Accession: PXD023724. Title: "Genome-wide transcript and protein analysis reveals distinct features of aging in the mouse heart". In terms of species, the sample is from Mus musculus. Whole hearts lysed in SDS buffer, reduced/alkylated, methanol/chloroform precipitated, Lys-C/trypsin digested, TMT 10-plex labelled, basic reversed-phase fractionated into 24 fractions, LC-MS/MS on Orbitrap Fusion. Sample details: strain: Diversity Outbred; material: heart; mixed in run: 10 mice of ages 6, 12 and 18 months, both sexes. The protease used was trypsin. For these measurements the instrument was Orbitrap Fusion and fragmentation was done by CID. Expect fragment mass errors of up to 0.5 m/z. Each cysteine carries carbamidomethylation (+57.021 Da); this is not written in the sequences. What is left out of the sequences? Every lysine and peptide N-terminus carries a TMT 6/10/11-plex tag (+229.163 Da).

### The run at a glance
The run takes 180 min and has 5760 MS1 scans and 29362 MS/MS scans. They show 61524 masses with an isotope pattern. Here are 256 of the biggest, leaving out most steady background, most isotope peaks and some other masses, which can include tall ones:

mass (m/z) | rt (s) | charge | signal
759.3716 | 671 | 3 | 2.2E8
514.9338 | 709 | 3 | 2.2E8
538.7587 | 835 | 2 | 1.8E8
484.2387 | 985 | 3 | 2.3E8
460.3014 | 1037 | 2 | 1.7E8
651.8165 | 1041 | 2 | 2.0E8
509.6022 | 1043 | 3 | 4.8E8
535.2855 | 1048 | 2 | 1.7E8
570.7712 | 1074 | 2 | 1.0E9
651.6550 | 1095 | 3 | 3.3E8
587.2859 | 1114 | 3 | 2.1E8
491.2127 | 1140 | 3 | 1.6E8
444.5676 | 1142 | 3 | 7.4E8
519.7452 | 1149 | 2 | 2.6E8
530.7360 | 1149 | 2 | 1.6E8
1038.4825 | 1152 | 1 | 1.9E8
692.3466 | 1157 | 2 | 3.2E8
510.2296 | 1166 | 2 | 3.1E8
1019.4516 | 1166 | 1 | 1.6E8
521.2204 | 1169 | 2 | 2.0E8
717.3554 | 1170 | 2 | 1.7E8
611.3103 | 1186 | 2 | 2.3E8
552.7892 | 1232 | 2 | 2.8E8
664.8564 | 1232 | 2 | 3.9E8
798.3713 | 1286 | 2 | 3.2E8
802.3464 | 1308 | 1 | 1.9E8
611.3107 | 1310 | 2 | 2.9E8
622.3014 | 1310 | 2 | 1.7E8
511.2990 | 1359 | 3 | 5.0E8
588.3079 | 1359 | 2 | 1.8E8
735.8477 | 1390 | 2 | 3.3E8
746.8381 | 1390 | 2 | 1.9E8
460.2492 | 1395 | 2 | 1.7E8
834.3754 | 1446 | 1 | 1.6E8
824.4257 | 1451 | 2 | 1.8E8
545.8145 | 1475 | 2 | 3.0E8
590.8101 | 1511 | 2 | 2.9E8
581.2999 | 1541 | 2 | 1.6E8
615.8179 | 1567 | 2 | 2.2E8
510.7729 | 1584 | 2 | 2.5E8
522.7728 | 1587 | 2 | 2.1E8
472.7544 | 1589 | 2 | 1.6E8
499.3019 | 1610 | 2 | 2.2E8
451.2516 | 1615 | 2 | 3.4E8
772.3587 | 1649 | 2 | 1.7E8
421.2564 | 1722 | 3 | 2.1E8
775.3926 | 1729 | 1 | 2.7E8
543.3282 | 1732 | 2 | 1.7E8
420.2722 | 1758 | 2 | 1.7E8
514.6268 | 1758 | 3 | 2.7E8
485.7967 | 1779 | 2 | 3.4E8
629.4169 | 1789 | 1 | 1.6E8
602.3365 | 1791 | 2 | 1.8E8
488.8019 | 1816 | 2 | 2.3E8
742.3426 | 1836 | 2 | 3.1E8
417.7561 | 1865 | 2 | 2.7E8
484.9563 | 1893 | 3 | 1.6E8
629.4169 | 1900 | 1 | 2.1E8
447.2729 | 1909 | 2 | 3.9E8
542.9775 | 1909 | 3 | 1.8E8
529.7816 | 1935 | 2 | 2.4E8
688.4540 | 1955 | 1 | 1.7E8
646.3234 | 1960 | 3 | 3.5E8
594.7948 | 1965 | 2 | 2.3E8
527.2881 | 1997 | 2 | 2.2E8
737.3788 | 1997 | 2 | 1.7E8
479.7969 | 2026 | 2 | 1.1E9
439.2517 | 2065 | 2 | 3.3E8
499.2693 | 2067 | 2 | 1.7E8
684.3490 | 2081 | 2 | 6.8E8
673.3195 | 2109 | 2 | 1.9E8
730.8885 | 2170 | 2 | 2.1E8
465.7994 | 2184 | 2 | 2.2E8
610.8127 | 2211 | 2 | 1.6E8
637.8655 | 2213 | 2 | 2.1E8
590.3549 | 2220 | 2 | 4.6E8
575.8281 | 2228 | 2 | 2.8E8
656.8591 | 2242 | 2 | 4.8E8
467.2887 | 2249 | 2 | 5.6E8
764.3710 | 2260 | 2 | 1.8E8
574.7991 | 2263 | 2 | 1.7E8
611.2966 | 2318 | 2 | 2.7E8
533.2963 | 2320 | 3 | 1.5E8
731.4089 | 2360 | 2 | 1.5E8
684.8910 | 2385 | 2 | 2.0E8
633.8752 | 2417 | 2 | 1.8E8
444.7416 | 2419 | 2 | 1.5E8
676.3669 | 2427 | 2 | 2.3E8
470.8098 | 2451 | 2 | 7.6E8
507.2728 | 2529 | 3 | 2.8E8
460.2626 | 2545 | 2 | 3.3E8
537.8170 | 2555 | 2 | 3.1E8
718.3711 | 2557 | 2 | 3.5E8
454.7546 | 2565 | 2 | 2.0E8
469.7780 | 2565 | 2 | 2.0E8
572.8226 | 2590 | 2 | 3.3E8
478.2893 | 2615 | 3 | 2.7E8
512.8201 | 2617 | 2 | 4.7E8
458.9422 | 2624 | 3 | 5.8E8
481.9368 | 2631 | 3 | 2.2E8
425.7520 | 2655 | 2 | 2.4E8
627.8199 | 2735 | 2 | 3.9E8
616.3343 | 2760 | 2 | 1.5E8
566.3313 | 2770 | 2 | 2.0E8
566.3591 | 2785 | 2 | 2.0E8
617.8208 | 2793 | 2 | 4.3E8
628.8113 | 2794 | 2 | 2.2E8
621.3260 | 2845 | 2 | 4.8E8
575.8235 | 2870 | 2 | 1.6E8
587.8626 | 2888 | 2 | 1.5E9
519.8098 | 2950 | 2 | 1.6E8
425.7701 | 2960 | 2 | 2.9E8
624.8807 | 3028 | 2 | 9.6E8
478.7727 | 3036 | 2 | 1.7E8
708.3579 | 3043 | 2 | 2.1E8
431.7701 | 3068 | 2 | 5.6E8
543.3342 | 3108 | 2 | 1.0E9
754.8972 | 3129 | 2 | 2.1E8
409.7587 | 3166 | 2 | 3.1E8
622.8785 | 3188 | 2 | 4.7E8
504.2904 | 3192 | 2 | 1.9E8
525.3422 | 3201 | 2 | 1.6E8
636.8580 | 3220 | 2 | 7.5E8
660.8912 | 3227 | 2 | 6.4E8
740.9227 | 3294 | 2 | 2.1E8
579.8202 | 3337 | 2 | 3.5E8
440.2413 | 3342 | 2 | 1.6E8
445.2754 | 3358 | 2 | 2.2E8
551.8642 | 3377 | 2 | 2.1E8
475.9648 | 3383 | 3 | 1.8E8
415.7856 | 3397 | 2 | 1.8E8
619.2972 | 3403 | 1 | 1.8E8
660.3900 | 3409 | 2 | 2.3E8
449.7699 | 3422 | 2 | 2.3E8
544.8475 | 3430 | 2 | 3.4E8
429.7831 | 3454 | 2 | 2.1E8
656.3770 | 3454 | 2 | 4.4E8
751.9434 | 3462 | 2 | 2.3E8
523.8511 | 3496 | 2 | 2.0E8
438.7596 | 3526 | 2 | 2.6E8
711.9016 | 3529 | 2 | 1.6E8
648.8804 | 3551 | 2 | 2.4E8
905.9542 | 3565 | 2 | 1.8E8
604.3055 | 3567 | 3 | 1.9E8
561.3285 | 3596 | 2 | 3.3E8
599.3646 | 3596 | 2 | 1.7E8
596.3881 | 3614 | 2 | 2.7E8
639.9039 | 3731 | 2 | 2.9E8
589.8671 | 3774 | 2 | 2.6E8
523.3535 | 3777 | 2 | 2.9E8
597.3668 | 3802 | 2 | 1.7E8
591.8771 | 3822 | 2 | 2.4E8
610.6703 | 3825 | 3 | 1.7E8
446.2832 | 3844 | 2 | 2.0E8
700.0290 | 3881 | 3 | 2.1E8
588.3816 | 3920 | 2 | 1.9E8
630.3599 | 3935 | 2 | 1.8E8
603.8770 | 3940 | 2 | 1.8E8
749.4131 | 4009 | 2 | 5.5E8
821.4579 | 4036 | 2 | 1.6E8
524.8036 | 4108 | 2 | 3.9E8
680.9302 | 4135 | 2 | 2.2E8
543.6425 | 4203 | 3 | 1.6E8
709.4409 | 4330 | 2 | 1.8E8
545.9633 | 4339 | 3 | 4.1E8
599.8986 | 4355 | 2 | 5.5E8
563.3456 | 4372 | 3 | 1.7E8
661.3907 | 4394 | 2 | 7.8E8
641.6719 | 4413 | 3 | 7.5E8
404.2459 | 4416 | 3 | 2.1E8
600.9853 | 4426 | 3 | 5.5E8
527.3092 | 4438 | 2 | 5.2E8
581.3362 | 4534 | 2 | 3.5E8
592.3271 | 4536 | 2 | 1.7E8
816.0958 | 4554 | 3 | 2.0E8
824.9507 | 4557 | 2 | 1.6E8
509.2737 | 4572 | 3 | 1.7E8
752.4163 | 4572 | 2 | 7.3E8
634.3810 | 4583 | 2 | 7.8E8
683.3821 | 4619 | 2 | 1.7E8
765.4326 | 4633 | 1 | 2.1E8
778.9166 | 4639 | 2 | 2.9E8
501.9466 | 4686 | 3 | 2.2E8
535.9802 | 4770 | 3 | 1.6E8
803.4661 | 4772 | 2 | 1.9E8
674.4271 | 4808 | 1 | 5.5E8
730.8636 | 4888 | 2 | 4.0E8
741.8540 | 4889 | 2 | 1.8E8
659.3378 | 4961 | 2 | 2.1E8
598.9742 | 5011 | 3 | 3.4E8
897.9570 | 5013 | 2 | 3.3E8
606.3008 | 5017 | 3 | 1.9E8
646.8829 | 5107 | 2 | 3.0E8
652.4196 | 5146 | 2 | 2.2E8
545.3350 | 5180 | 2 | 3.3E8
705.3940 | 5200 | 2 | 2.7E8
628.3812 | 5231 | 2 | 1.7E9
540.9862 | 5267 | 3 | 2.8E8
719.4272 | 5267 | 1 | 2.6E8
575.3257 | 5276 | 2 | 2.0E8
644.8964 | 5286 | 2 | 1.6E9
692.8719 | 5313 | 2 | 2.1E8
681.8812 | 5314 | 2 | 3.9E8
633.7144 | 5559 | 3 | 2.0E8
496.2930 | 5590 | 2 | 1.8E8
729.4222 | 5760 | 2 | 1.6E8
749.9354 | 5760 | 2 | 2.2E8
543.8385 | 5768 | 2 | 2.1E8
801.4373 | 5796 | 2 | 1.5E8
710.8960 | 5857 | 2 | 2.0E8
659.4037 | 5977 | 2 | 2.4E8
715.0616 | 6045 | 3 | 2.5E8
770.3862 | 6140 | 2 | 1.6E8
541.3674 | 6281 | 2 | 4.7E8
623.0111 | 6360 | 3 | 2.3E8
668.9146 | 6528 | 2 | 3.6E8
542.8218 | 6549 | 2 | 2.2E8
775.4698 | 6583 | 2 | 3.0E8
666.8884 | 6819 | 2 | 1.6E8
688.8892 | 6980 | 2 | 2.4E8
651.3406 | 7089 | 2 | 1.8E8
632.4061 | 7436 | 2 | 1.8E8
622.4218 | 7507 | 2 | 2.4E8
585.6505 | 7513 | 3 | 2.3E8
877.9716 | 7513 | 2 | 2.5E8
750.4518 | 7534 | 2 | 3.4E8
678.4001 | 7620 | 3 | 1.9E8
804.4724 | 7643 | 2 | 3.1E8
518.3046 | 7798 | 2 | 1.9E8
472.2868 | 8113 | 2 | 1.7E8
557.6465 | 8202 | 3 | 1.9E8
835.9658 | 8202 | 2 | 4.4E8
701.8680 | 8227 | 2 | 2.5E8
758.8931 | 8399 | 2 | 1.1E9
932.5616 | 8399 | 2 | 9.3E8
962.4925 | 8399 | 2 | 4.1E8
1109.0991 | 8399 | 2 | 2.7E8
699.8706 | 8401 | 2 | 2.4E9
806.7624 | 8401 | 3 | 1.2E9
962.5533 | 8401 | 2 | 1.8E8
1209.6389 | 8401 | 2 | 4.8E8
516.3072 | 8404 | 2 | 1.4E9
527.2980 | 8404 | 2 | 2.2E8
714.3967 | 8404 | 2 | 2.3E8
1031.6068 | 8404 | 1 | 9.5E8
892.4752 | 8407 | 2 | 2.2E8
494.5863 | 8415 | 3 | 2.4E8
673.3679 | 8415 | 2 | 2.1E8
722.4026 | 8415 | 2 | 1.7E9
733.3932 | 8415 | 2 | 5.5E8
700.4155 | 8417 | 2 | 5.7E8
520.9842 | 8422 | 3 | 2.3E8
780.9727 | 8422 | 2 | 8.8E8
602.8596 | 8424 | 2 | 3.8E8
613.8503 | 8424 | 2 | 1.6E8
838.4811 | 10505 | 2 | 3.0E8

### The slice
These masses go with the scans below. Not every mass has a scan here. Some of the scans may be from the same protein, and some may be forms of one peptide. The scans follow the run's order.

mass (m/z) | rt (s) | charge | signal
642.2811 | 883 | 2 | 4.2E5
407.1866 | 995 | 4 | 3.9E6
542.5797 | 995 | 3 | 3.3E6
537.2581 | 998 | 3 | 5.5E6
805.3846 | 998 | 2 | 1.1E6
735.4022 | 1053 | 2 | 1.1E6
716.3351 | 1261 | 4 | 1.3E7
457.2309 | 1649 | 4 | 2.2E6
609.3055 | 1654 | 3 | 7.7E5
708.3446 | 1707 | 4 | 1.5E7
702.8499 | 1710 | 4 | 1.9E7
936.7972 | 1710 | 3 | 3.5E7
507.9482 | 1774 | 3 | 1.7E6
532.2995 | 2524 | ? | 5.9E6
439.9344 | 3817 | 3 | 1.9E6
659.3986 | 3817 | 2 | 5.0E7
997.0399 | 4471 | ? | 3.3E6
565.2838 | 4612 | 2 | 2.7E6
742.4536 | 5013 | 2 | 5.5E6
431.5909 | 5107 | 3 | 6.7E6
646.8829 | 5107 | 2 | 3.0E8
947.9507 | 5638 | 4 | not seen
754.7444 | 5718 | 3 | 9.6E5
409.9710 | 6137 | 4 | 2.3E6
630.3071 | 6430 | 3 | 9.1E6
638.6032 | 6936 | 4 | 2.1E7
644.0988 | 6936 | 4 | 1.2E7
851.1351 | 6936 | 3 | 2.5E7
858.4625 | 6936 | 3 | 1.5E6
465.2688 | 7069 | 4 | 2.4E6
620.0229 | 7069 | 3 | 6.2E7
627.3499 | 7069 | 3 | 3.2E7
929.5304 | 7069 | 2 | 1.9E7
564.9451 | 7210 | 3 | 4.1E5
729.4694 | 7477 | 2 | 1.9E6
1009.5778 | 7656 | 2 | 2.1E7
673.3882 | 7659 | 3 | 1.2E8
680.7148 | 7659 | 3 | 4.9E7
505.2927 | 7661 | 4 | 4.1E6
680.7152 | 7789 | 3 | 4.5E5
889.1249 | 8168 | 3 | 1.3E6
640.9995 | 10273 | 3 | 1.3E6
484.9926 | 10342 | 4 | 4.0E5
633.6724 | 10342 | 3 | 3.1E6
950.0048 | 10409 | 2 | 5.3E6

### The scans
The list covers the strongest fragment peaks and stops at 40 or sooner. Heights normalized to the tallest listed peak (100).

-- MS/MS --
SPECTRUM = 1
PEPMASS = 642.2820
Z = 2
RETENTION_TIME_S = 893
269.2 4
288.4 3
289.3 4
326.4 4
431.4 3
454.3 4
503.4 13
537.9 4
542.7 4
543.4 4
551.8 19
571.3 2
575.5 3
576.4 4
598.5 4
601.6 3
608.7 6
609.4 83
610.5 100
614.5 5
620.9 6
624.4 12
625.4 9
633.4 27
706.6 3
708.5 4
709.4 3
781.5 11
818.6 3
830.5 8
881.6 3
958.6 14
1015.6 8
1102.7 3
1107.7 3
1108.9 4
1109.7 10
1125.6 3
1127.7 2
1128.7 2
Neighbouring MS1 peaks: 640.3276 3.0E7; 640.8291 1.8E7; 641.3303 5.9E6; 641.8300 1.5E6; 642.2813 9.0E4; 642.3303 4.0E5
Annotation: y2 (269.2), y4 (454.3), b3 (503.4), precursor-H2O++ (633.4), y7 (781.5), b6 (830.5), b7 (958.6), b8 (1015.6), b9 (1102.7)
Candidate: DASPDDQGSY, probability 99%

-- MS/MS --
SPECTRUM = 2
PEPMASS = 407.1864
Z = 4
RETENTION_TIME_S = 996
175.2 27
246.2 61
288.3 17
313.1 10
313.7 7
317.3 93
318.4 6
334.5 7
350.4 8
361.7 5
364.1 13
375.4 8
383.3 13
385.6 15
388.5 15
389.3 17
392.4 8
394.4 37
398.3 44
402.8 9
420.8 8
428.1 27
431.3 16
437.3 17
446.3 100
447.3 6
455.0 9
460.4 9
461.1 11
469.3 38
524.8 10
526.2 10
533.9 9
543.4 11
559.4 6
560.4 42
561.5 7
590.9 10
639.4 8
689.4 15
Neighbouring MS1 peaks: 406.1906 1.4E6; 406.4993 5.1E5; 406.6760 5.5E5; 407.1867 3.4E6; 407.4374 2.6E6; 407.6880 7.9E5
Annotation: y1 (175.2), y2 (246.2), y3 or b1 (317.3), y6++ (364.1), precursor-H2O++++ (402.8), y7++ (420.8), y4 or b2 (446.3), y8++ (469.3), b7-H2O++ or y9-H2O++ (524.8), y9++ or b7++ (533.9), b3-NH3 or y5-NH3 (543.4), y5 or b3 (560.4), y10++ or b8++ (590.9), b4 (689.4)
Candidate: SENEPIENEAAR and a calcium ion in place of two protons (+37.947 Da), position not fixed by the fragments, probability 90%

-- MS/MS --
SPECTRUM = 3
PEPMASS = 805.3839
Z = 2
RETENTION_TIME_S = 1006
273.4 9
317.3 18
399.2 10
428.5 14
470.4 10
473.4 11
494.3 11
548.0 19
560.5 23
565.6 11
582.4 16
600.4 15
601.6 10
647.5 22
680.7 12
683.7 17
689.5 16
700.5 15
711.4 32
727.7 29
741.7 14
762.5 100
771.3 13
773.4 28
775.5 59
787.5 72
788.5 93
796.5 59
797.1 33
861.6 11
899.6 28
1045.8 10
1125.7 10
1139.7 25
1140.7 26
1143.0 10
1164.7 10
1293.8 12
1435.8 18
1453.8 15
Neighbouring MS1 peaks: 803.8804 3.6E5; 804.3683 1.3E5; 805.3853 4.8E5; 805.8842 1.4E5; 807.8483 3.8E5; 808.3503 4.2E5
Annotation: y3 or b1 (317.3), y5 or b3 (560.5), y11++ (647.5), y6 (689.5), b4 (711.4), precursor-H2O++ (796.5), y8 (899.6), y10 or b8 (1164.7), y11 or b9 (1293.8), b11 (1435.8)
Candidate: SENEPIENEAAR with a sodium ion in place of a proton (+21.982 Da) (unlocalised), probability 90%

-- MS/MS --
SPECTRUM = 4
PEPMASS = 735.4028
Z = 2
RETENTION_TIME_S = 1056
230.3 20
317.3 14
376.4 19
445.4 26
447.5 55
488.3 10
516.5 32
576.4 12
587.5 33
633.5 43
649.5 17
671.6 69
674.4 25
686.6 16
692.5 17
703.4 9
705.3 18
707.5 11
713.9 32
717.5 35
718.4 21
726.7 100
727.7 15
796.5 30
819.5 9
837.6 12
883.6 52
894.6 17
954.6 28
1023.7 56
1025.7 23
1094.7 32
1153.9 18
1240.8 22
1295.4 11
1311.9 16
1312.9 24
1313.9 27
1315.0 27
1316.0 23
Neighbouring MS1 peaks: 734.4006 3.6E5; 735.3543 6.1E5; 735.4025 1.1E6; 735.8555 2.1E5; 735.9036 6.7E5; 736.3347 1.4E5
Annotation: b1 (317.3), y1 (376.4), b2 (445.4), y2 (447.5), b3 (516.5), y3 (576.4), b4 (587.5), y4 (633.5), b5 (674.4), precursor-H2O++ (726.7), y5 (796.5), b6-H2O (819.5), b6 (837.6), y6 (883.6), b7 (894.6), y7 (954.6), b8 (1023.7), y8 (1025.7), b9 (1094.7), y9 (1153.9)
Candidate: SQAASYGEAK, probability 99%

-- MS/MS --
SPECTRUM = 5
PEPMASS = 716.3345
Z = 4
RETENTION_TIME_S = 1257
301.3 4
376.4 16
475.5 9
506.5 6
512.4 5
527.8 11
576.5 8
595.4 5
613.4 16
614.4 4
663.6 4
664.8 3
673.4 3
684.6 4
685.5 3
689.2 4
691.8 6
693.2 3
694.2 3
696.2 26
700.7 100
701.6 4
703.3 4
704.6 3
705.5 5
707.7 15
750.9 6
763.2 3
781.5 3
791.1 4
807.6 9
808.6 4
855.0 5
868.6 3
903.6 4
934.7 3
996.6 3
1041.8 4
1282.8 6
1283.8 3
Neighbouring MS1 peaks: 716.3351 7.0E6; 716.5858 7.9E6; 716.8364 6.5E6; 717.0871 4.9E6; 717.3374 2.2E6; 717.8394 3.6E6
Annotation: none made
Candidate: no reliable match

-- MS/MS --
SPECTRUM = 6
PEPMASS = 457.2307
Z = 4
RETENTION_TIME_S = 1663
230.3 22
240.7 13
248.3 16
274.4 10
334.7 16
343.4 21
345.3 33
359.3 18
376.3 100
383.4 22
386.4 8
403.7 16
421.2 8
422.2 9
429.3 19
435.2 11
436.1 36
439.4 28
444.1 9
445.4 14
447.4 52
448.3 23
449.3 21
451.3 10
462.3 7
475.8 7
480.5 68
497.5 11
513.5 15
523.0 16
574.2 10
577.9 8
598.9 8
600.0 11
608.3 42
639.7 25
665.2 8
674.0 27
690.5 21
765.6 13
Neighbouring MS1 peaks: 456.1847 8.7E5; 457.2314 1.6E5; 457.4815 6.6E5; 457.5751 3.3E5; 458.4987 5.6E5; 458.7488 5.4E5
Annotation: b2++ (240.7), b4++ (334.7), b1 (343.4), y1-NH3 (359.3), y1 (376.3), y2-H2O (429.3), y2 (447.4), b2-H2O (462.3), b2 (480.5), y7++ (523.0), y9++ (608.3), b9++ (639.7), y10++ (674.0), b10++ (690.5), b5-NH3 (765.6)
Candidate: IHMGNCAENTAK and a sodium ion in place of a proton (+21.982 Da), position not fixed by the fragments, probability 90%

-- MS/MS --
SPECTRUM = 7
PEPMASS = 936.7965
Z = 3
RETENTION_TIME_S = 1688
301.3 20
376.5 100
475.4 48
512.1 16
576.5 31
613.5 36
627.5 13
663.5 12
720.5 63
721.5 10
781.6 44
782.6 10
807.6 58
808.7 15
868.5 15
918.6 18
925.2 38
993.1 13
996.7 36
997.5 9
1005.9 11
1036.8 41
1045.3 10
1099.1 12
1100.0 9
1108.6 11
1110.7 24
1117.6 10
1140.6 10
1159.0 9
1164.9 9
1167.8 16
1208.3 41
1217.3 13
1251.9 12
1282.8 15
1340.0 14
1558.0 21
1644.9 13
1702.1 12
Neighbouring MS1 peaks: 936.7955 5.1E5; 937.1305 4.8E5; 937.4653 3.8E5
Annotation: b1 (301.3), y1 (376.5), y2 (475.4), y3 (576.5), b4 (613.5), y4 (663.5), y5 (720.5), y5 13C (721.5), b6 (781.6), b6 13C (782.6), y6 (807.6), y6 13C (808.7), b7 (868.5), y7-NH3 (918.6), b9 (996.7), b9 13C (997.5), y8 (1036.8), b20++ (1045.3), b10 (1110.7), b23-H2O++ (1159.0), y9 (1164.9), b23++ or b11 (1167.8), b24-H2O++ (1208.3), b24++ (1217.3), y10 (1251.9), b12 (1282.8), b13 (1340.0), b15 (1558.0), b16 (1644.9)
Candidate: APNTPASGANGDGSMSQTQSGSTVK, probability 99%

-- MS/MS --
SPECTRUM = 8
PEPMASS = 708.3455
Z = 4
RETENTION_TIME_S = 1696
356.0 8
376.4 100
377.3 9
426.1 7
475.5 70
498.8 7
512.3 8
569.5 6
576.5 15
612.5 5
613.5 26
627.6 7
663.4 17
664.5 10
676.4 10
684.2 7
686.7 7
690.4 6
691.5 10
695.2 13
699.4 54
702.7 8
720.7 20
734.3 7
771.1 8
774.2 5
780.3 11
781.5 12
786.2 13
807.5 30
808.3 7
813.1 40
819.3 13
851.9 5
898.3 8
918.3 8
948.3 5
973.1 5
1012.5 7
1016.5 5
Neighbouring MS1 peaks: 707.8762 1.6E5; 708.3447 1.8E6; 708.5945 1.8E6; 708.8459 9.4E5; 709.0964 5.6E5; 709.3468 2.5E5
Annotation: y1 (376.4), y1 13C (377.3), y2 (475.5), b3 (512.3), y3 (576.5), b4 (613.5), y4 (663.4), y5 (720.7), b6 (781.5), y6 (807.5), y6 13C (808.3), b17++ (898.3), y16++ (918.3), y18-H2O++ (973.1), b19++ (1012.5), y19-H2O++ (1016.5)
Candidate: APNTPASGANGDGSMSQTQSGSTVK, carrying a sodium ion in place of a proton (+21.982 Da) at an undetermined site, probability 40%

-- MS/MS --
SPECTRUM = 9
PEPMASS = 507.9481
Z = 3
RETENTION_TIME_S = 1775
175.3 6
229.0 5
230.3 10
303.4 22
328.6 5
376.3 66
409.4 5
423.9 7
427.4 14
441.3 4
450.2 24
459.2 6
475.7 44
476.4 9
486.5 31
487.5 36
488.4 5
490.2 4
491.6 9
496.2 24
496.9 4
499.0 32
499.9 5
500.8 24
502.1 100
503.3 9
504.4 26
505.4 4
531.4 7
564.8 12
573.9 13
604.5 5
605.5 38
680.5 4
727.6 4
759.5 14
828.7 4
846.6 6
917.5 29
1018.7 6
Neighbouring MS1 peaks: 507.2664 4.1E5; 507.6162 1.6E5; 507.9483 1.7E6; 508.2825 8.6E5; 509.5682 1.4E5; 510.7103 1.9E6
Annotation: y3++ (303.4), y1 (376.3), b6++ (423.9), b7-H2O++ (450.2), y2-H2O (486.5), y7-H2O++ or y2-NH3 (487.5), y7++ (496.2), b8-H2O++ (500.8), precursor-H2O+++ (502.1), y2 (504.4), y2 13C (505.4), b3 (531.4), b9-H2O++ (564.8), b9++ (573.9), y3 (605.5), b5 (759.5), b6 (846.6), b7 (917.5), b8 (1018.7)
Candidate: P[+15.9949]GMIDSATQK, probability 55% / PGM[+15.9949]IDSATQK, probability 45%
Same sequence; the site is what is uncertain.

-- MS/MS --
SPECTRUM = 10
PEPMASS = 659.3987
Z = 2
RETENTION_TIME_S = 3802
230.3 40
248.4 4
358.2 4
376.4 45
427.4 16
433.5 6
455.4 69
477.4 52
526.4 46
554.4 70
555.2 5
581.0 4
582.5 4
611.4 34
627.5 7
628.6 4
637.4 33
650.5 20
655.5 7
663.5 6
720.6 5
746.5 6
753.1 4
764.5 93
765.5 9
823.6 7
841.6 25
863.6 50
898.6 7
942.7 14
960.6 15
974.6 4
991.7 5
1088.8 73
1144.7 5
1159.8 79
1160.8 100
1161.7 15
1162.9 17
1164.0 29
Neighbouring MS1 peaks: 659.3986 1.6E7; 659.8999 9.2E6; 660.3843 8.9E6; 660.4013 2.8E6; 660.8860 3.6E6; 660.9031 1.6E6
Annotation: y1 (376.4), a2 (427.4), b2 (455.4), y2 (477.4), a3 (526.4), b3 (554.4), a4 (627.5), b4-H2O (637.4), precursor-H2O++ (650.5), b4 (655.5), y3 (663.5), y4-H2O (746.5), y4 (764.5), y4 13C (765.5), b5-H2O (823.6), b5 (841.6), y5 (863.6), b6 (942.7), y6-NH3 (974.6), y6 (991.7)
Candidate: PQVTWTK, probability 99%

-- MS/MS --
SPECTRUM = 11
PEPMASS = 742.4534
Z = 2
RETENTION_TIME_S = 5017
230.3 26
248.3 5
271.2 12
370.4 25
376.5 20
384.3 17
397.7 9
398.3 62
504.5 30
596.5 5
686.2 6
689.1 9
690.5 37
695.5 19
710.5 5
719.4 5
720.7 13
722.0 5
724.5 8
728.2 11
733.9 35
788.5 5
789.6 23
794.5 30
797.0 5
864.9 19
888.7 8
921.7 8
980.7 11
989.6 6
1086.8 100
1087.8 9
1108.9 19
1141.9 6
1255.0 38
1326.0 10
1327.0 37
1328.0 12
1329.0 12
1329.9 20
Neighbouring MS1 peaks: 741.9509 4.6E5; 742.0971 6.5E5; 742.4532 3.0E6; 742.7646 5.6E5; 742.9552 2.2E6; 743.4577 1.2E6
Annotation: a2 (370.4), y1 (376.5), b2 (398.3), y2 (504.5), b4 (596.5), y3 (690.5), b5 (695.5), precursor-H2O++ (733.9), y4 (789.6), b6 (794.5), y5 (888.7), b7 (980.7), y6 (989.6), y7 (1086.8), y7 13C (1087.8), b8 (1108.9)
Candidate: PAPTVVWQK, probability 99%

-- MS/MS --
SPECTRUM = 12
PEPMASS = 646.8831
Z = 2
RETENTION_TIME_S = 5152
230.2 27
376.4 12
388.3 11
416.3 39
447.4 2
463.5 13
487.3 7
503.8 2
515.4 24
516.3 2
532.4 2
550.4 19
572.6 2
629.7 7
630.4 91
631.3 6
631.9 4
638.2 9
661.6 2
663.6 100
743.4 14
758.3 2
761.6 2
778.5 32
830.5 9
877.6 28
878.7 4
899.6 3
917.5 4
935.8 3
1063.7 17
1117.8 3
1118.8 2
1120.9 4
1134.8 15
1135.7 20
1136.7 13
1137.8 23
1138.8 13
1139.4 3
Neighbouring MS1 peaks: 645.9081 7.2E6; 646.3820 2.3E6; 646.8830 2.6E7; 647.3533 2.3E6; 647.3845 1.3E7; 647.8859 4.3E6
Annotation: y1 (376.4), a1 (388.3), b1 (416.3), y2 (463.5), a2 (487.3), b2 (515.4), b2 13C (516.3), y3-H2O (532.4), y3 (550.4), b3 (630.4), b3 13C (631.3), precursor-H2O++ (638.2), y4 (663.6), b4 (743.4), y5-NH3 (761.6), y5 (778.5), b5 (830.5), y6 (877.6), y6 13C (878.7), b6-H2O (899.6), b6 (917.5)
Candidate: WVDLSSK, probability 99%

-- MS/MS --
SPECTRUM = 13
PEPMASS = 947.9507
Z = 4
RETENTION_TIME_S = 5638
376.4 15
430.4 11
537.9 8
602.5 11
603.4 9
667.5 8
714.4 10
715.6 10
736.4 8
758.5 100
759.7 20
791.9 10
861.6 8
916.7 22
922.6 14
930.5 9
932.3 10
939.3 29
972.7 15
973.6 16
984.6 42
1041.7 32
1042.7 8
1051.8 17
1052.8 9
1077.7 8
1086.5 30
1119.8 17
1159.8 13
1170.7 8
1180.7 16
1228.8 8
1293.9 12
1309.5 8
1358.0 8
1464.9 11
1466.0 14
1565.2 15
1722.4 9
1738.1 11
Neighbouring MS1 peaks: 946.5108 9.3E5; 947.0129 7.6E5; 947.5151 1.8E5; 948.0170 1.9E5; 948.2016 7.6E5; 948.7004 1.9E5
Annotation: none made
Candidate: no peptide assigned

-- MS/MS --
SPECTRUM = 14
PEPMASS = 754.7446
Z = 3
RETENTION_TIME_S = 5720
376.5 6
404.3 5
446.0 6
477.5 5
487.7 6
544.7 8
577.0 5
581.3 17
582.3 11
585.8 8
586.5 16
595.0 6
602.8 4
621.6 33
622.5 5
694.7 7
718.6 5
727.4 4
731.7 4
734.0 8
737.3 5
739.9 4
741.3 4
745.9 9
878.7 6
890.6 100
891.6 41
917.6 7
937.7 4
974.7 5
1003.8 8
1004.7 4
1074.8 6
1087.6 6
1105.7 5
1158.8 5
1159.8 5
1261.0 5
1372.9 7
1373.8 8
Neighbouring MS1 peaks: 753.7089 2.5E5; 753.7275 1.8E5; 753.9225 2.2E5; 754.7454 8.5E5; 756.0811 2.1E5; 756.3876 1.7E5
Annotation: y8++ (446.0), b8++ (544.7), y5 (581.3), b9++ (595.0), b10-H2O++ (621.6), y6 (694.7), y8 (890.6), y8 13C (891.6), b6 (917.6), b7 (974.7), y9 (1003.8), y9 13C (1004.7), y10 (1074.8), b8 (1087.6), y11-NH3 (1158.8), b11 (1372.9)
Candidate: VNCEGQGLTALPVIPAHTR, probability 99%

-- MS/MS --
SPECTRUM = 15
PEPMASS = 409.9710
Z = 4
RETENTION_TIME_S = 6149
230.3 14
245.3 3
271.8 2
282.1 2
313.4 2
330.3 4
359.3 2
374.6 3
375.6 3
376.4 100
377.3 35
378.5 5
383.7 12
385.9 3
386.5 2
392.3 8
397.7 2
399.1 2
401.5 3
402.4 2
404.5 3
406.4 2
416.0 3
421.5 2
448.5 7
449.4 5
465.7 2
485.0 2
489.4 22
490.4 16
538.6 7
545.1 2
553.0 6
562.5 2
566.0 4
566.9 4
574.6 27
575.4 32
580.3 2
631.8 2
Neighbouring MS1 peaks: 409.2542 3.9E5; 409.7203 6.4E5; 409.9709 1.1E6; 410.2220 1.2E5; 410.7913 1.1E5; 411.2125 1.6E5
Annotation: none made
Candidate: no reliable match

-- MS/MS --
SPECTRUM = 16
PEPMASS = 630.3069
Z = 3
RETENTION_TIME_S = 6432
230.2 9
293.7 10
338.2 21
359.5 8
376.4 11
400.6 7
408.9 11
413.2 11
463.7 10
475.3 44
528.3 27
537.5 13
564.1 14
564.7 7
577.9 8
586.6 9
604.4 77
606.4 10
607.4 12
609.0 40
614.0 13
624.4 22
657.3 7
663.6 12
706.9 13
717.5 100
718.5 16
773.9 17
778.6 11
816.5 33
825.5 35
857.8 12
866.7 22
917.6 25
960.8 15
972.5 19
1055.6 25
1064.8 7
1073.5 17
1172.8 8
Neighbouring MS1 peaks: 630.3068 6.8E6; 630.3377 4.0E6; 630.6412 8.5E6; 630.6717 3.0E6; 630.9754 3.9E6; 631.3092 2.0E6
Annotation: y2 (338.2), y5++ (359.5), y6-NH3++ (400.6), y6++ (408.9), y3 (475.3), b6-H2O++ (528.3), b6++ (537.5), b7-H2O++ (577.9), y4 (604.4), b3 (607.4), precursor-H2O+++ (624.4), y5 (717.5), y5 13C (718.5), y6 (816.5), b4 (825.5), y7 (917.6), b5 (972.5), b6-H2O (1055.6), y8 (1064.8), b6 (1073.5), b7 (1172.8)
Candidate: TM[+15.9949]EW[+31.9898]FTVLEHYR, probability 90%

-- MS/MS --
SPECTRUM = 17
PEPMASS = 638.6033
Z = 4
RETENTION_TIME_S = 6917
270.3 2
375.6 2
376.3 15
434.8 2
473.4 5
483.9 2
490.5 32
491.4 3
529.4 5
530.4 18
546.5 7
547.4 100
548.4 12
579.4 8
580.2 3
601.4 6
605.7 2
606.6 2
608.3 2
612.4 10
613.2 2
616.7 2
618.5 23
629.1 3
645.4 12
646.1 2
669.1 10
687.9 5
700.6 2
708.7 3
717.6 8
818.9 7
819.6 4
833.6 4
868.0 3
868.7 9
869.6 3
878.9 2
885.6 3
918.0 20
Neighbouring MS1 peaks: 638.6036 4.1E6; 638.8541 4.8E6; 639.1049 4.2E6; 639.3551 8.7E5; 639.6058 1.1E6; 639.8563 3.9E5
Annotation: y1 (376.3), y2-NH3 (473.4), y2 (490.5), y2 13C (491.4), y3-H2O (529.4), y3-NH3 (530.4), y3 (547.4), y3 13C (548.4), y4-NH3 (601.4), y4 (618.5), b10-H2O++ (645.4), y5 (717.6), y15-H2O++ (833.6), b14++ (868.7), b15++ (918.0)
Candidate: IHLDCPGSTPDTIVVVAGNK, probability 90%

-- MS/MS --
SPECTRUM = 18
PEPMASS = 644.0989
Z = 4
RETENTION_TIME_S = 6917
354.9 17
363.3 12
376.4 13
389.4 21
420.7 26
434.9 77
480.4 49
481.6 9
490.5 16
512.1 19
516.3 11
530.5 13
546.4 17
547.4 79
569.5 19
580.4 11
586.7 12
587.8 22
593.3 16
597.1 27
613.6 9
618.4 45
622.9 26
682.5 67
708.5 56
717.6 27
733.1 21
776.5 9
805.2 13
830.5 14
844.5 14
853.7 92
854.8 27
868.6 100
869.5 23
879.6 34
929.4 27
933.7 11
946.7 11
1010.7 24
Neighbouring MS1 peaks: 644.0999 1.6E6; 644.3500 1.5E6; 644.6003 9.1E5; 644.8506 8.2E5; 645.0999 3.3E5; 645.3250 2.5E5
Relative to scan 17, this peptide measures about 21.98 Da heavier. Shared peaks include scan 17's y1, y2, y3, y4 and y5. Moved by the same mass, divided by the ion's charge: scan 17's b14++ to 879.6.
Annotation: b4++ (354.9), y1 (376.4), b5++ (434.9), b2 (480.4), y2 (490.5), b7++ (512.1), y3 (547.4), b3 (593.3), y4 (618.4), y11++ (682.5), b4 (708.5), y5 (717.6), y12++ (733.1), y13++ (776.5), y14++ (805.2), y15++ (853.7), b5 (868.6), b5 13C (869.5), b14++ (879.6), y16++ (933.7)
Candidate: IHLDCPGSTPDTIVVVAGNK and a sodium ion in place of a proton (+21.982 Da), position not fixed by the fragments, probability 90%

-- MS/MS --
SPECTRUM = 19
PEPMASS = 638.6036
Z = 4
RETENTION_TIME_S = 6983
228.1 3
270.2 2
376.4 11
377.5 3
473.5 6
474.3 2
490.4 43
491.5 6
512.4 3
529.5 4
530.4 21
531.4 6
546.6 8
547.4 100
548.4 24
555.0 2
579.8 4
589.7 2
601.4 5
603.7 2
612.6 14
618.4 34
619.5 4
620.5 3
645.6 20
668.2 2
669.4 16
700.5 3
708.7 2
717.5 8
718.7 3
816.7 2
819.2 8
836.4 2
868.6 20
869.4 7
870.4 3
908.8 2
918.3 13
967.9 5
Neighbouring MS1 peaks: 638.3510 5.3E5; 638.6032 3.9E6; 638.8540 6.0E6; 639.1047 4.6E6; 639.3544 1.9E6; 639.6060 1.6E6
Same precursor as scan 17. The peaks in common include scan 17's b15++, y1, y2, y3, y4 and y5.
Annotation: y1 (376.4), y1 13C (377.5), y2-NH3 (473.5), y2-NH3 13C (474.3), y2 (490.4), y2 13C (491.5), y3-H2O (529.5), y3-NH3 (530.4), y3-NH3 13C (531.4), y3 (547.4), y3 13C (548.4), y4-NH3 (601.4), y4 (618.4), y4 13C (619.5), b10-H2O++ (645.6), y5-NH3 (700.5), y5 (717.5), y5 13C (718.7), y6 (816.7), b13++ (819.2), b5 or b14++ (868.6), b15++ (918.3)
Candidate: IHLDCPGSTPDTIVVVAGNK, probability 99%

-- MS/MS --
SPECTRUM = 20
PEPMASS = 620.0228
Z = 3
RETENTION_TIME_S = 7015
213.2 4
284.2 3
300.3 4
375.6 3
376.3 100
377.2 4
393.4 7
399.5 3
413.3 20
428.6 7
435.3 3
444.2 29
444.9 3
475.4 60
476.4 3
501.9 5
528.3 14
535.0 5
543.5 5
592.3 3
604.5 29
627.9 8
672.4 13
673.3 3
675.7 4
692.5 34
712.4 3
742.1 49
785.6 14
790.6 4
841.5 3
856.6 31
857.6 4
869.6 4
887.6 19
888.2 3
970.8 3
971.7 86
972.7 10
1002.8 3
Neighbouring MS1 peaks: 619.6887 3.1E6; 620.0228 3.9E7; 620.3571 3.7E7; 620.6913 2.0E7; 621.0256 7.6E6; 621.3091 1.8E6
Annotation: y1 (376.3), y1 13C (377.2), y6-H2O++ (435.3), y6++ or b2 (444.2), y2 (475.4), y2 13C (476.4), y7++ (501.9), y8-H2O++ (528.3), b8++ (535.0), b3 (543.5), b9++ (592.3), y3 (604.5), b10++ (627.9), b4 (672.4), b4 13C (673.3), b11++ (692.5), b12++ (742.1), b5 (785.6), y5 (790.6), b6 (856.6), b6 13C (857.6), y6 (887.6), b7 (971.7), b7 13C (972.7)
Candidate: LTVELADPDAEVK, probability 99%

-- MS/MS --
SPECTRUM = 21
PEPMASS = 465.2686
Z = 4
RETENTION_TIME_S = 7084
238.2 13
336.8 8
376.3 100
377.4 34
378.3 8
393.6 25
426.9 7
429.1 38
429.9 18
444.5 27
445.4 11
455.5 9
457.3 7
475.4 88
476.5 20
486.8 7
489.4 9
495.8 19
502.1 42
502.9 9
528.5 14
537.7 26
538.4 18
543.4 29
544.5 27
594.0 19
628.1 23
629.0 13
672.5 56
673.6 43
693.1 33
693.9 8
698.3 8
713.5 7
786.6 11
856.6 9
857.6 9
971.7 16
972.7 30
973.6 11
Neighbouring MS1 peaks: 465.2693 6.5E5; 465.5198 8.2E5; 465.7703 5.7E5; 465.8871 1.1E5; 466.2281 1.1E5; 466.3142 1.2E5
Same neutral mass as scan 20, at another charge. Recurring here: scan 20's b3, b4, b6, b7, b10++, y1, y2 and y7++.
Annotation: y2++ (238.2), y1 (376.3), y1 13C (377.4), b6++ (429.1), y6++ (444.5), y2-H2O (457.3), y2 (475.4), y2 13C (476.5), y7++ (502.1), y8-H2O++ (528.5), y8++ (537.7), b3 (543.4), y9++ (594.0), b10++ (628.1), b4 (672.5), b6 (856.6), b7 (971.7)
Candidate: LTVELADPDAEVK, probability 99%

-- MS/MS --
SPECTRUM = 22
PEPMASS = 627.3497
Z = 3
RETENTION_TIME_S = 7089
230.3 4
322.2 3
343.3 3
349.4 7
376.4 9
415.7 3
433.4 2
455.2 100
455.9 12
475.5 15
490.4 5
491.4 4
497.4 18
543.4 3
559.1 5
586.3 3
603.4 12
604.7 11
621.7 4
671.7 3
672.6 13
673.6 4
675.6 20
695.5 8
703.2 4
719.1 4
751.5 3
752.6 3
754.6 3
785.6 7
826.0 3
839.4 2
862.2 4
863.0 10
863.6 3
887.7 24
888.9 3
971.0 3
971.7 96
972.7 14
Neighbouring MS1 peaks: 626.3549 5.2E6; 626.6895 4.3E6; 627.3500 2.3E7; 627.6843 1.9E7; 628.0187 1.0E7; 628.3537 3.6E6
Relative to scan 20, the neutral mass is about 21.98 Da heavier. Shared peaks include scan 20's b3, b4, b5, b7, y1, y2 and y3. Moved by the same mass, divided by the ion's charge: that scan's b9++ to 603.4.
Annotation: b1 (343.3), y1 (376.4), y6++ (455.2), y2 (475.5), b3 (543.4), b9++ (603.4), y3 (604.7), b4 (672.6), b4 13C (673.6), y4 (675.6), y11++ (719.1), b5 (785.6), b7 (971.7), b7 13C (972.7)
Candidate: LTVELADPDAEVK plus a sodium ion in place of a proton (+21.982 Da), site not determined, probability 90%

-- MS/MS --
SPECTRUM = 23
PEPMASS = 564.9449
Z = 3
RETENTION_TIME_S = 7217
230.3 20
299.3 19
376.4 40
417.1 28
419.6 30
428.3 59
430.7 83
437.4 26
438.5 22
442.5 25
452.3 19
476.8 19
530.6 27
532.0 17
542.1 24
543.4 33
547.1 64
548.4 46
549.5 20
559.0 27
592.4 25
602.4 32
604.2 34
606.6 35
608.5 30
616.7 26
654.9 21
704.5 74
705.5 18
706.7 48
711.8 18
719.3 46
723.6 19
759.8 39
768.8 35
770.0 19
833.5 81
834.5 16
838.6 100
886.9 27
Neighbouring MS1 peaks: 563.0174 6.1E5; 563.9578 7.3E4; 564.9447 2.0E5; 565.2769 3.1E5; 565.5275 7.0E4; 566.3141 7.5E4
Annotation: y7++ (428.3), y4 (442.5), precursor-H2O+++ (559.0), b3 (592.4), y10++ (608.5), b9++ (654.9), y6 (704.5), y6 13C (705.5), b10++ (711.8), b4 (723.6), b11++ (759.8), b5 (838.6)
Candidate: TFNMDEYVGLPR with a sodium ion in place of a proton (+21.982 Da); the site is not settled, probability 90%

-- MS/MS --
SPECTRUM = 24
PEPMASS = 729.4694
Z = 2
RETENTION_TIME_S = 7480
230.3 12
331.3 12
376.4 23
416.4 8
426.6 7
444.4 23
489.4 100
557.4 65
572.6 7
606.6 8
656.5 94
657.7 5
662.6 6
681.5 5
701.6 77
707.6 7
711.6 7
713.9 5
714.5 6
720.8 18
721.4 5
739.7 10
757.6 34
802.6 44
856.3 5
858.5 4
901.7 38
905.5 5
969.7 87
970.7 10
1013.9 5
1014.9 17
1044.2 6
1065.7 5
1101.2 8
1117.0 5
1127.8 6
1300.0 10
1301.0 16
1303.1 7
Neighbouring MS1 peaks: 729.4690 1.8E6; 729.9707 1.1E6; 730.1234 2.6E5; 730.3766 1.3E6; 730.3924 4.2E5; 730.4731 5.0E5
Annotation: b1 (331.3), y1 (376.4), a2 (416.4), b2 (444.4), y2 (489.4), b3 (557.4), b4 (656.5), b4 13C (657.7), y4 (701.6), precursor-H2O++ (720.8), b5-H2O (739.7), b5 (757.6), y5 (802.6), y6 (901.7), b7 (969.7), b7 13C (970.7), y7 (1014.9), y8 (1127.8)
Candidate: TLLVTPDLK, probability 99%

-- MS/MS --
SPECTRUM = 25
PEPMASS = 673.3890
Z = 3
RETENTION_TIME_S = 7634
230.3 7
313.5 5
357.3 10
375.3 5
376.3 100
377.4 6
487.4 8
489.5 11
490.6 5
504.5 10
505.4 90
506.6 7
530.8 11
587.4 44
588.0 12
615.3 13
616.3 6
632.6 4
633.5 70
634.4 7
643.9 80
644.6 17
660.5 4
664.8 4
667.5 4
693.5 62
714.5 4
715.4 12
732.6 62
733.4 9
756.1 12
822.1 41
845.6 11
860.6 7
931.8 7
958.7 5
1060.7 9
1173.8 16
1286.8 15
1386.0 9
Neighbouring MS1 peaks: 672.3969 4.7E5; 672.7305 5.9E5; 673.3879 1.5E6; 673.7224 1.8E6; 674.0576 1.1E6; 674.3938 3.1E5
Annotation: y1 (376.3), y1 13C (377.4), y2-H2O (487.4), a4 (504.5), y2 (505.4), y2 13C (506.6), b9++ (530.8), b10++ (587.4), y3 (633.5), y3 13C (634.4), b11++ (643.9), b5 (660.5), precursor-H2O+++ (667.5), b12++ (693.5), y4-H2O (714.5), y4-NH3 (715.4), y4 (732.6), y4 13C (733.4), b14++ (822.1), y5 (845.6), b7 (860.6), b8 (931.8), y6 (958.7), b9 (1060.7), b10 (1173.8), b11 (1286.8), b12 (1386.0)
Candidate: TSGGQSLAELIVQEK, probability 99%

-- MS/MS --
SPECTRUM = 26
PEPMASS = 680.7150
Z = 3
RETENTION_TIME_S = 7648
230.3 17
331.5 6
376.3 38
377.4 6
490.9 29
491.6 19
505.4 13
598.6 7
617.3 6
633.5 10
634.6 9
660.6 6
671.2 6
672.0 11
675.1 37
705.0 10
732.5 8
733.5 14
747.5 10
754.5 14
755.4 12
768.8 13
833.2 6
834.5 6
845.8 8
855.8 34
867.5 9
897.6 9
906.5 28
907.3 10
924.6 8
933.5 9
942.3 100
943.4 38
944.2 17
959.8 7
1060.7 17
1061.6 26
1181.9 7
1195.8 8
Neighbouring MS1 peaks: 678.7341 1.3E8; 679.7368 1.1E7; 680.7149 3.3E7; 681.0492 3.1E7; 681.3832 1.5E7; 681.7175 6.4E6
Annotation: none made
Candidate: no peptide assigned

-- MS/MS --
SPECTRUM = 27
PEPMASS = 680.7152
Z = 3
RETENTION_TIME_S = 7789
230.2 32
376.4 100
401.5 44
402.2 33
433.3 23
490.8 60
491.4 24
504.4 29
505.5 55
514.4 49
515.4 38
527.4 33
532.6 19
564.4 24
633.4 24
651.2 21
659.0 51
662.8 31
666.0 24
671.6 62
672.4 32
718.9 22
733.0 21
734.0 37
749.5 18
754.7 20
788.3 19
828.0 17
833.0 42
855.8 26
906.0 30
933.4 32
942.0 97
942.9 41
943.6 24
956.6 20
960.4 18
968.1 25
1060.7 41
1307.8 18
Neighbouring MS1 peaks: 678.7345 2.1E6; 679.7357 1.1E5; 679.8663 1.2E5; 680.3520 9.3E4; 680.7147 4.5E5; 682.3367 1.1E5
Annotation: y1 (376.4), a4 (504.4), b4-H2O (514.4), y2 (527.4), b4 (532.6), y4 (754.7), b14++ (833.0), y14++ (855.8), b9 (1060.7)
Candidate: TSGGQSLAELIVQEK, carrying a sodium ion in place of a proton (+21.982 Da) at an undetermined site, probability 40%

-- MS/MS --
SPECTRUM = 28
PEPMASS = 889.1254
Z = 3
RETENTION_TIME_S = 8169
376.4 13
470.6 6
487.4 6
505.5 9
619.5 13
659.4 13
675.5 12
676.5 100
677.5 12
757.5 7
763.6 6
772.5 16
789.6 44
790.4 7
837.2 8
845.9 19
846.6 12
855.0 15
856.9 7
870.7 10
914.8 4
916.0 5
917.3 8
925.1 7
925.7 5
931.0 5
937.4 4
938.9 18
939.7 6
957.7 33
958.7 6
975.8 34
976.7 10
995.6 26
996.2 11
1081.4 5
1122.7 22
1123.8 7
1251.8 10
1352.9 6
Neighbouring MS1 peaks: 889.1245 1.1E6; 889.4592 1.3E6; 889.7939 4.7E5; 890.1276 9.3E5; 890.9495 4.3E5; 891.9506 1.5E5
Annotation: y1 (376.4), y2-H2O (487.4), y2 (505.5), y3 (619.5), y4 (676.5), y4 13C (677.5), b5 (757.5), b13-H2O++ (763.6), b13++ or y5-NH3 (772.5), y5 (789.6), y5 13C (790.4), b14-H2O++ (837.2), b14++ or y13-H2O++ (845.9), y13++ (855.0), b6 (870.7), b15++ (938.9), b7 (957.7), y6 (975.8), y6 13C (976.7), b16++ (995.6), b18++ (1081.4), y7 (1122.7), y7 13C (1123.8), y8 (1251.8), y9 (1352.9)
Candidate: EGFGHLSPTGTTEFWLGNEK, probability 99%

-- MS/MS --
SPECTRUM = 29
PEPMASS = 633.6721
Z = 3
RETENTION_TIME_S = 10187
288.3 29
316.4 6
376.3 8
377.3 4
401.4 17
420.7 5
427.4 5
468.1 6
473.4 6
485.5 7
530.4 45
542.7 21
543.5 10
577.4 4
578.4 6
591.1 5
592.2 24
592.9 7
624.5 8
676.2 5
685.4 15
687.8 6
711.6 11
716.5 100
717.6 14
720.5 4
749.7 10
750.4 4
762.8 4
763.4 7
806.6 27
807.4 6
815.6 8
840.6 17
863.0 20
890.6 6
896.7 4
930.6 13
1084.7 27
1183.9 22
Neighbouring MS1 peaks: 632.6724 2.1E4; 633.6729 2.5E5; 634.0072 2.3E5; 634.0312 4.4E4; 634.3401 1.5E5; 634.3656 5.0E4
Annotation: y2 (288.3), y3 (401.4), b7++ (485.5), y4 or y8++ (530.4), b8++ (542.7), b9++ (592.2), b10++ (685.4), b5 (711.6), y5 (716.5), y5 13C (717.6), b12++ (806.6), y6 (815.6), b6 (840.6), b13++ (863.0), y7 (930.6), b8 (1084.7)
Candidate: LEAPAEEDVWEILR, probability 99%

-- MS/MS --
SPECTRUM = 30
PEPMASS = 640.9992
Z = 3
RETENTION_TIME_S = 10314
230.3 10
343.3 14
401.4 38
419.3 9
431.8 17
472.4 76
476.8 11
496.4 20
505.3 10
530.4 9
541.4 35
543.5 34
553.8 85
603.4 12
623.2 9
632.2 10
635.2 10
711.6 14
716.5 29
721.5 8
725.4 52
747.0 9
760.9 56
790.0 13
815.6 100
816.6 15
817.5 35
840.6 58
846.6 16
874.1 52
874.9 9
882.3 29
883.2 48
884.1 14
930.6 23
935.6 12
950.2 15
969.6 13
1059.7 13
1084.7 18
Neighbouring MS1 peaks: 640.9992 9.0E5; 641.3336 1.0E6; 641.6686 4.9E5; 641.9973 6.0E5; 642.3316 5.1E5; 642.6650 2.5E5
Relative to scan 29, this peptide measures about 21.98 Da heavier. Shared peaks include scan 29's b5, b6, y3, y5 and y6. Shifted by that mass, divided by the ion's charge: that scan's b8++ to 553.8, b9++ to 603.4, b12++ to 817.5, b13++ to 874.1.
Annotation: b1 (343.3), y3 (401.4), b2 (472.4), y4 (530.4), y8++ (541.4), b3 (543.5), b8++ (553.8), b9++ (603.4), precursor-H2O+++ (635.2), b5 (711.6), y5 (716.5), y12++ (725.4), b11++ (760.9), y13++ (790.0), y6 (815.6), y6 13C (816.6), b12++ (817.5), b6 (840.6), b13++ (874.1), b7 (969.6)
Candidate: LEAPAEEDVWEILR plus a sodium ion in place of a proton (+21.982 Da), site not determined, probability 90%

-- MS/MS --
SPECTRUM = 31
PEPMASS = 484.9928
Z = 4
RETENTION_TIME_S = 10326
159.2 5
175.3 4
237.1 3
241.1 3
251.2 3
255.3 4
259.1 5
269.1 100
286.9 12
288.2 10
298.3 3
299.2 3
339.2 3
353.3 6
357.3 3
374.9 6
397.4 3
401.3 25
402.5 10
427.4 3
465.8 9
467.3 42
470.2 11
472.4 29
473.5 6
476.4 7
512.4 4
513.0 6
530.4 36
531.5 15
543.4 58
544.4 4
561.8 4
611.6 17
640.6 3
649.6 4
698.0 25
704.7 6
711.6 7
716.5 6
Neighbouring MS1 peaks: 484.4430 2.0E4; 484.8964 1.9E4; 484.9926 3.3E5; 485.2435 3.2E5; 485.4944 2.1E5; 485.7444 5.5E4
Against scan 29, this peptide measures about 37.95 Da heavier. Recurring here: scan 29's b5, y2, y3 and y5. Shifted by that mass, divided by the ion's charge: scan 29's b8++ to 561.8, b9++ to 611.6.
Annotation: imm. W (159.2), y1 (175.3), y2 (288.2), y3 (401.3), y7++ (465.8), b2 (472.4), b2 13C (473.5), y4-H2O (512.4), y4 (530.4), y4 13C (531.5), b3 (543.4), b3 13C (544.4), b8++ (561.8), b9++ (611.6), y10++ (649.6), y11++ (698.0), b5 (711.6), y5 (716.5)
Candidate: LEAPAEEDVWEILR with a calcium ion in place of two protons (+37.947 Da) (unlocalised), probability 90%

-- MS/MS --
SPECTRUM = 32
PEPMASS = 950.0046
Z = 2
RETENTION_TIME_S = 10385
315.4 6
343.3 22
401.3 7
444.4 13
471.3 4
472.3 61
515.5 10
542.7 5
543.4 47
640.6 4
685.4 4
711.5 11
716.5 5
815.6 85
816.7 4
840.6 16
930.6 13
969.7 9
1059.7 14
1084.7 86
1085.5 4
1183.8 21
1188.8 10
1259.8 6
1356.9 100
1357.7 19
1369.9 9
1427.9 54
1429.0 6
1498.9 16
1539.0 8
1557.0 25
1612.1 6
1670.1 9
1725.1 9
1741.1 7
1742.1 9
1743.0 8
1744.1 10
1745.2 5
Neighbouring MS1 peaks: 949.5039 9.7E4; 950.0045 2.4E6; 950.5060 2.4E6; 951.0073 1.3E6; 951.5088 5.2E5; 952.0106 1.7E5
The same neutral mass as scan 29, at another charge, but 3 min later. The peaks in common include that scan's b5, b6, b8, y3, y5, y6 and y7.
Annotation: a1 (315.4), b1 (343.3), y3 (401.3), a2 (444.4), b2 (472.3), a3 (515.5), b3 (543.4), b4 (640.6), b5 (711.5), y5 (716.5), y6 (815.6), y6 13C (816.7), b6 (840.6), y7 (930.6), b7 (969.7), y8 (1059.7), b8 (1084.7), b8 13C (1085.5), b9 (1183.8), y9 (1188.8), y10 (1259.8), y11 (1356.9), y11 13C (1357.7), b10 (1369.9), y12 (1427.9), y12 13C (1429.0), b11 (1498.9), y13-H2O (1539.0), y13 (1557.0), b12 (1612.1), b13 (1725.1)
Candidate: LEAPAEEDVWEILR, probability 99%

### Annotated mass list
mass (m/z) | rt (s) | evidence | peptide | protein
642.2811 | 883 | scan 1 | DASPDDQGSY | Mybpc3
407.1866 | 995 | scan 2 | SENEPIENEAAR + a calcium ion in place of two protons (+37.947 Da) (site open) | Suclg2
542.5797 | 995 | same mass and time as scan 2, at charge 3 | SENEPIENEAAR + a calcium ion in place of two protons (+37.947 Da) (site open) | Suclg2
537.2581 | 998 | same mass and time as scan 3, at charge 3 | SENEPIENEAAR with a sodium ion in place of a proton (+21.982 Da); the site is not settled | Suclg2
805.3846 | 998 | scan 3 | SENEPIENEAAR + a sodium ion in place of a proton (+21.982 Da) (site open) | Suclg2
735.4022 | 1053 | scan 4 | SQAASYGEAK | Myom2
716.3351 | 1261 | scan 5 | unknown | -
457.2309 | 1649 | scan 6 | IHMGNCAENTAK with a sodium ion in place of a proton (+21.982 Da) (unlocalised) | Acat1
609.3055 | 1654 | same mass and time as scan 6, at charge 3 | IHMGNCAENTAK + a sodium ion in place of a proton (+21.982 Da) (site open) | Acat1
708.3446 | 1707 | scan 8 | APNTPASGANGDGSMSQTQSGSTVK and a sodium ion in place of a proton (+21.982 Da), position not fixed by the fragments (only a guess) | Protease 1 (P15636) of Achromobacter lyticus, a contaminant, if the peptide is right
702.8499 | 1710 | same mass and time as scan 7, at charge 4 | APNTPASGANGDGSMSQTQSGSTVK | Protease 1 (P15636) of Achromobacter lyticus, a contaminant
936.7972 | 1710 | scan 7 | APNTPASGANGDGSMSQTQSGSTVK | Protease 1 (P15636) of Achromobacter lyticus, a contaminant
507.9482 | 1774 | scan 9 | P[+15.9949]GMIDSATQK (site uncertain) | Fgg
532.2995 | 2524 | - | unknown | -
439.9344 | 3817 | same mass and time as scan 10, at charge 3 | PQVTWTK | Mybpc3
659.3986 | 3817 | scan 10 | PQVTWTK | Mybpc3
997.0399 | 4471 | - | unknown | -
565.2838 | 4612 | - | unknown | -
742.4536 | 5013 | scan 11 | PAPTVVWQK | Mybpc3
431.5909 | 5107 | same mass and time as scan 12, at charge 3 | WVDLSSK | Mybpc3
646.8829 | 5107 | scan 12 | WVDLSSK | Mybpc3
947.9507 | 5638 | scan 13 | unknown | -
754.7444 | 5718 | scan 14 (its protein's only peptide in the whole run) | VNCEGQGLTALPVIPAHTR | Gp9 (rests on one peptide)
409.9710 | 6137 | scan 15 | unknown | -
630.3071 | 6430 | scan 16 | TM[+15.9949]EW[+31.9898]FTVLEHYR | Mybpc3
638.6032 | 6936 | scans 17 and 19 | IHLDCPGSTPDTIVVVAGNK | a variant or close relative of Mybpc3
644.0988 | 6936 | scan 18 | IHLDCPGSTPDTIVVVAGNK, carrying a sodium ion in place of a proton (+21.982 Da) at an undetermined site | a variant or close relative of Mybpc3
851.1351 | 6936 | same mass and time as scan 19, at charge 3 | IHLDCPGSTPDTIVVVAGNK | a variant or close relative of Mybpc3
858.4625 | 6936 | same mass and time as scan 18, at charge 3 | IHLDCPGSTPDTIVVVAGNK, carrying a sodium ion in place of a proton (+21.982 Da) at an undetermined site | a variant or close relative of Mybpc3
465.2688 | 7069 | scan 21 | LTVELADPDAEVK | Mybpc3
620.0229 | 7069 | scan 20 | LTVELADPDAEVK | Mybpc3
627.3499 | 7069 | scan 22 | LTVELADPDAEVK and a sodium ion in place of a proton (+21.982 Da), position not fixed by the fragments | Mybpc3
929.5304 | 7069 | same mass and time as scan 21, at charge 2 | LTVELADPDAEVK | Mybpc3
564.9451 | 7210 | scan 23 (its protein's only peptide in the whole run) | TFNMDEYVGLPR with a sodium ion in place of a proton (+21.982 Da) (unlocalised) | Gnpda1 (or a close relative) (rests on one peptide)
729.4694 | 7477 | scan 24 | TLLVTPDLK | Myom2
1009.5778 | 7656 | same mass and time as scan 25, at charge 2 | TSGGQSLAELIVQEK | Mybpc3
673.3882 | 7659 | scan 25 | TSGGQSLAELIVQEK | Mybpc3
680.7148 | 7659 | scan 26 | unknown | -
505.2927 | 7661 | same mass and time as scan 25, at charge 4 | TSGGQSLAELIVQEK | Mybpc3
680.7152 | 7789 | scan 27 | TSGGQSLAELIVQEK + a sodium ion in place of a proton (+21.982 Da) (site open) (only a guess) | Mybpc3, if the peptide is right
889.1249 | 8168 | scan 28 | EGFGHLSPTGTTEFWLGNEK | Fgg
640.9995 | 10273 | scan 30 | LEAPAEEDVWEILR with a sodium ion in place of a proton (+21.982 Da) (unlocalised) | Mybpc3
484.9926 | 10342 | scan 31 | LEAPAEEDVWEILR, carrying a calcium ion in place of two protons (+37.947 Da) at an undetermined site | Mybpc3
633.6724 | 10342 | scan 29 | LEAPAEEDVWEILR | Mybpc3
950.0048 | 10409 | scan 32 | LEAPAEEDVWEILR | Mybpc3

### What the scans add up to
- Scans 1, 10, 11, 12, 16, 17, 18, 19, 20, 21, 22, 25, 29, 30, 31 and 32: 9 peptides of Myosin-binding protein C, cardiac-type (Mybpc3, O70468) or of its close relatives. Scan 27 may belong here too.
- Scans 4 and 24: 2 peptides of Myomesin 2 (Myom2, Q14BI5). These scans cover residues 91-100 and 300-308 of its 1463 residues.
- Scans 9 and 28: 2 peptides of Fibrinogen gamma chain (Fgg, Q8VCM7). These scans cover residues 101-110 and 238-257 of its 436 residues.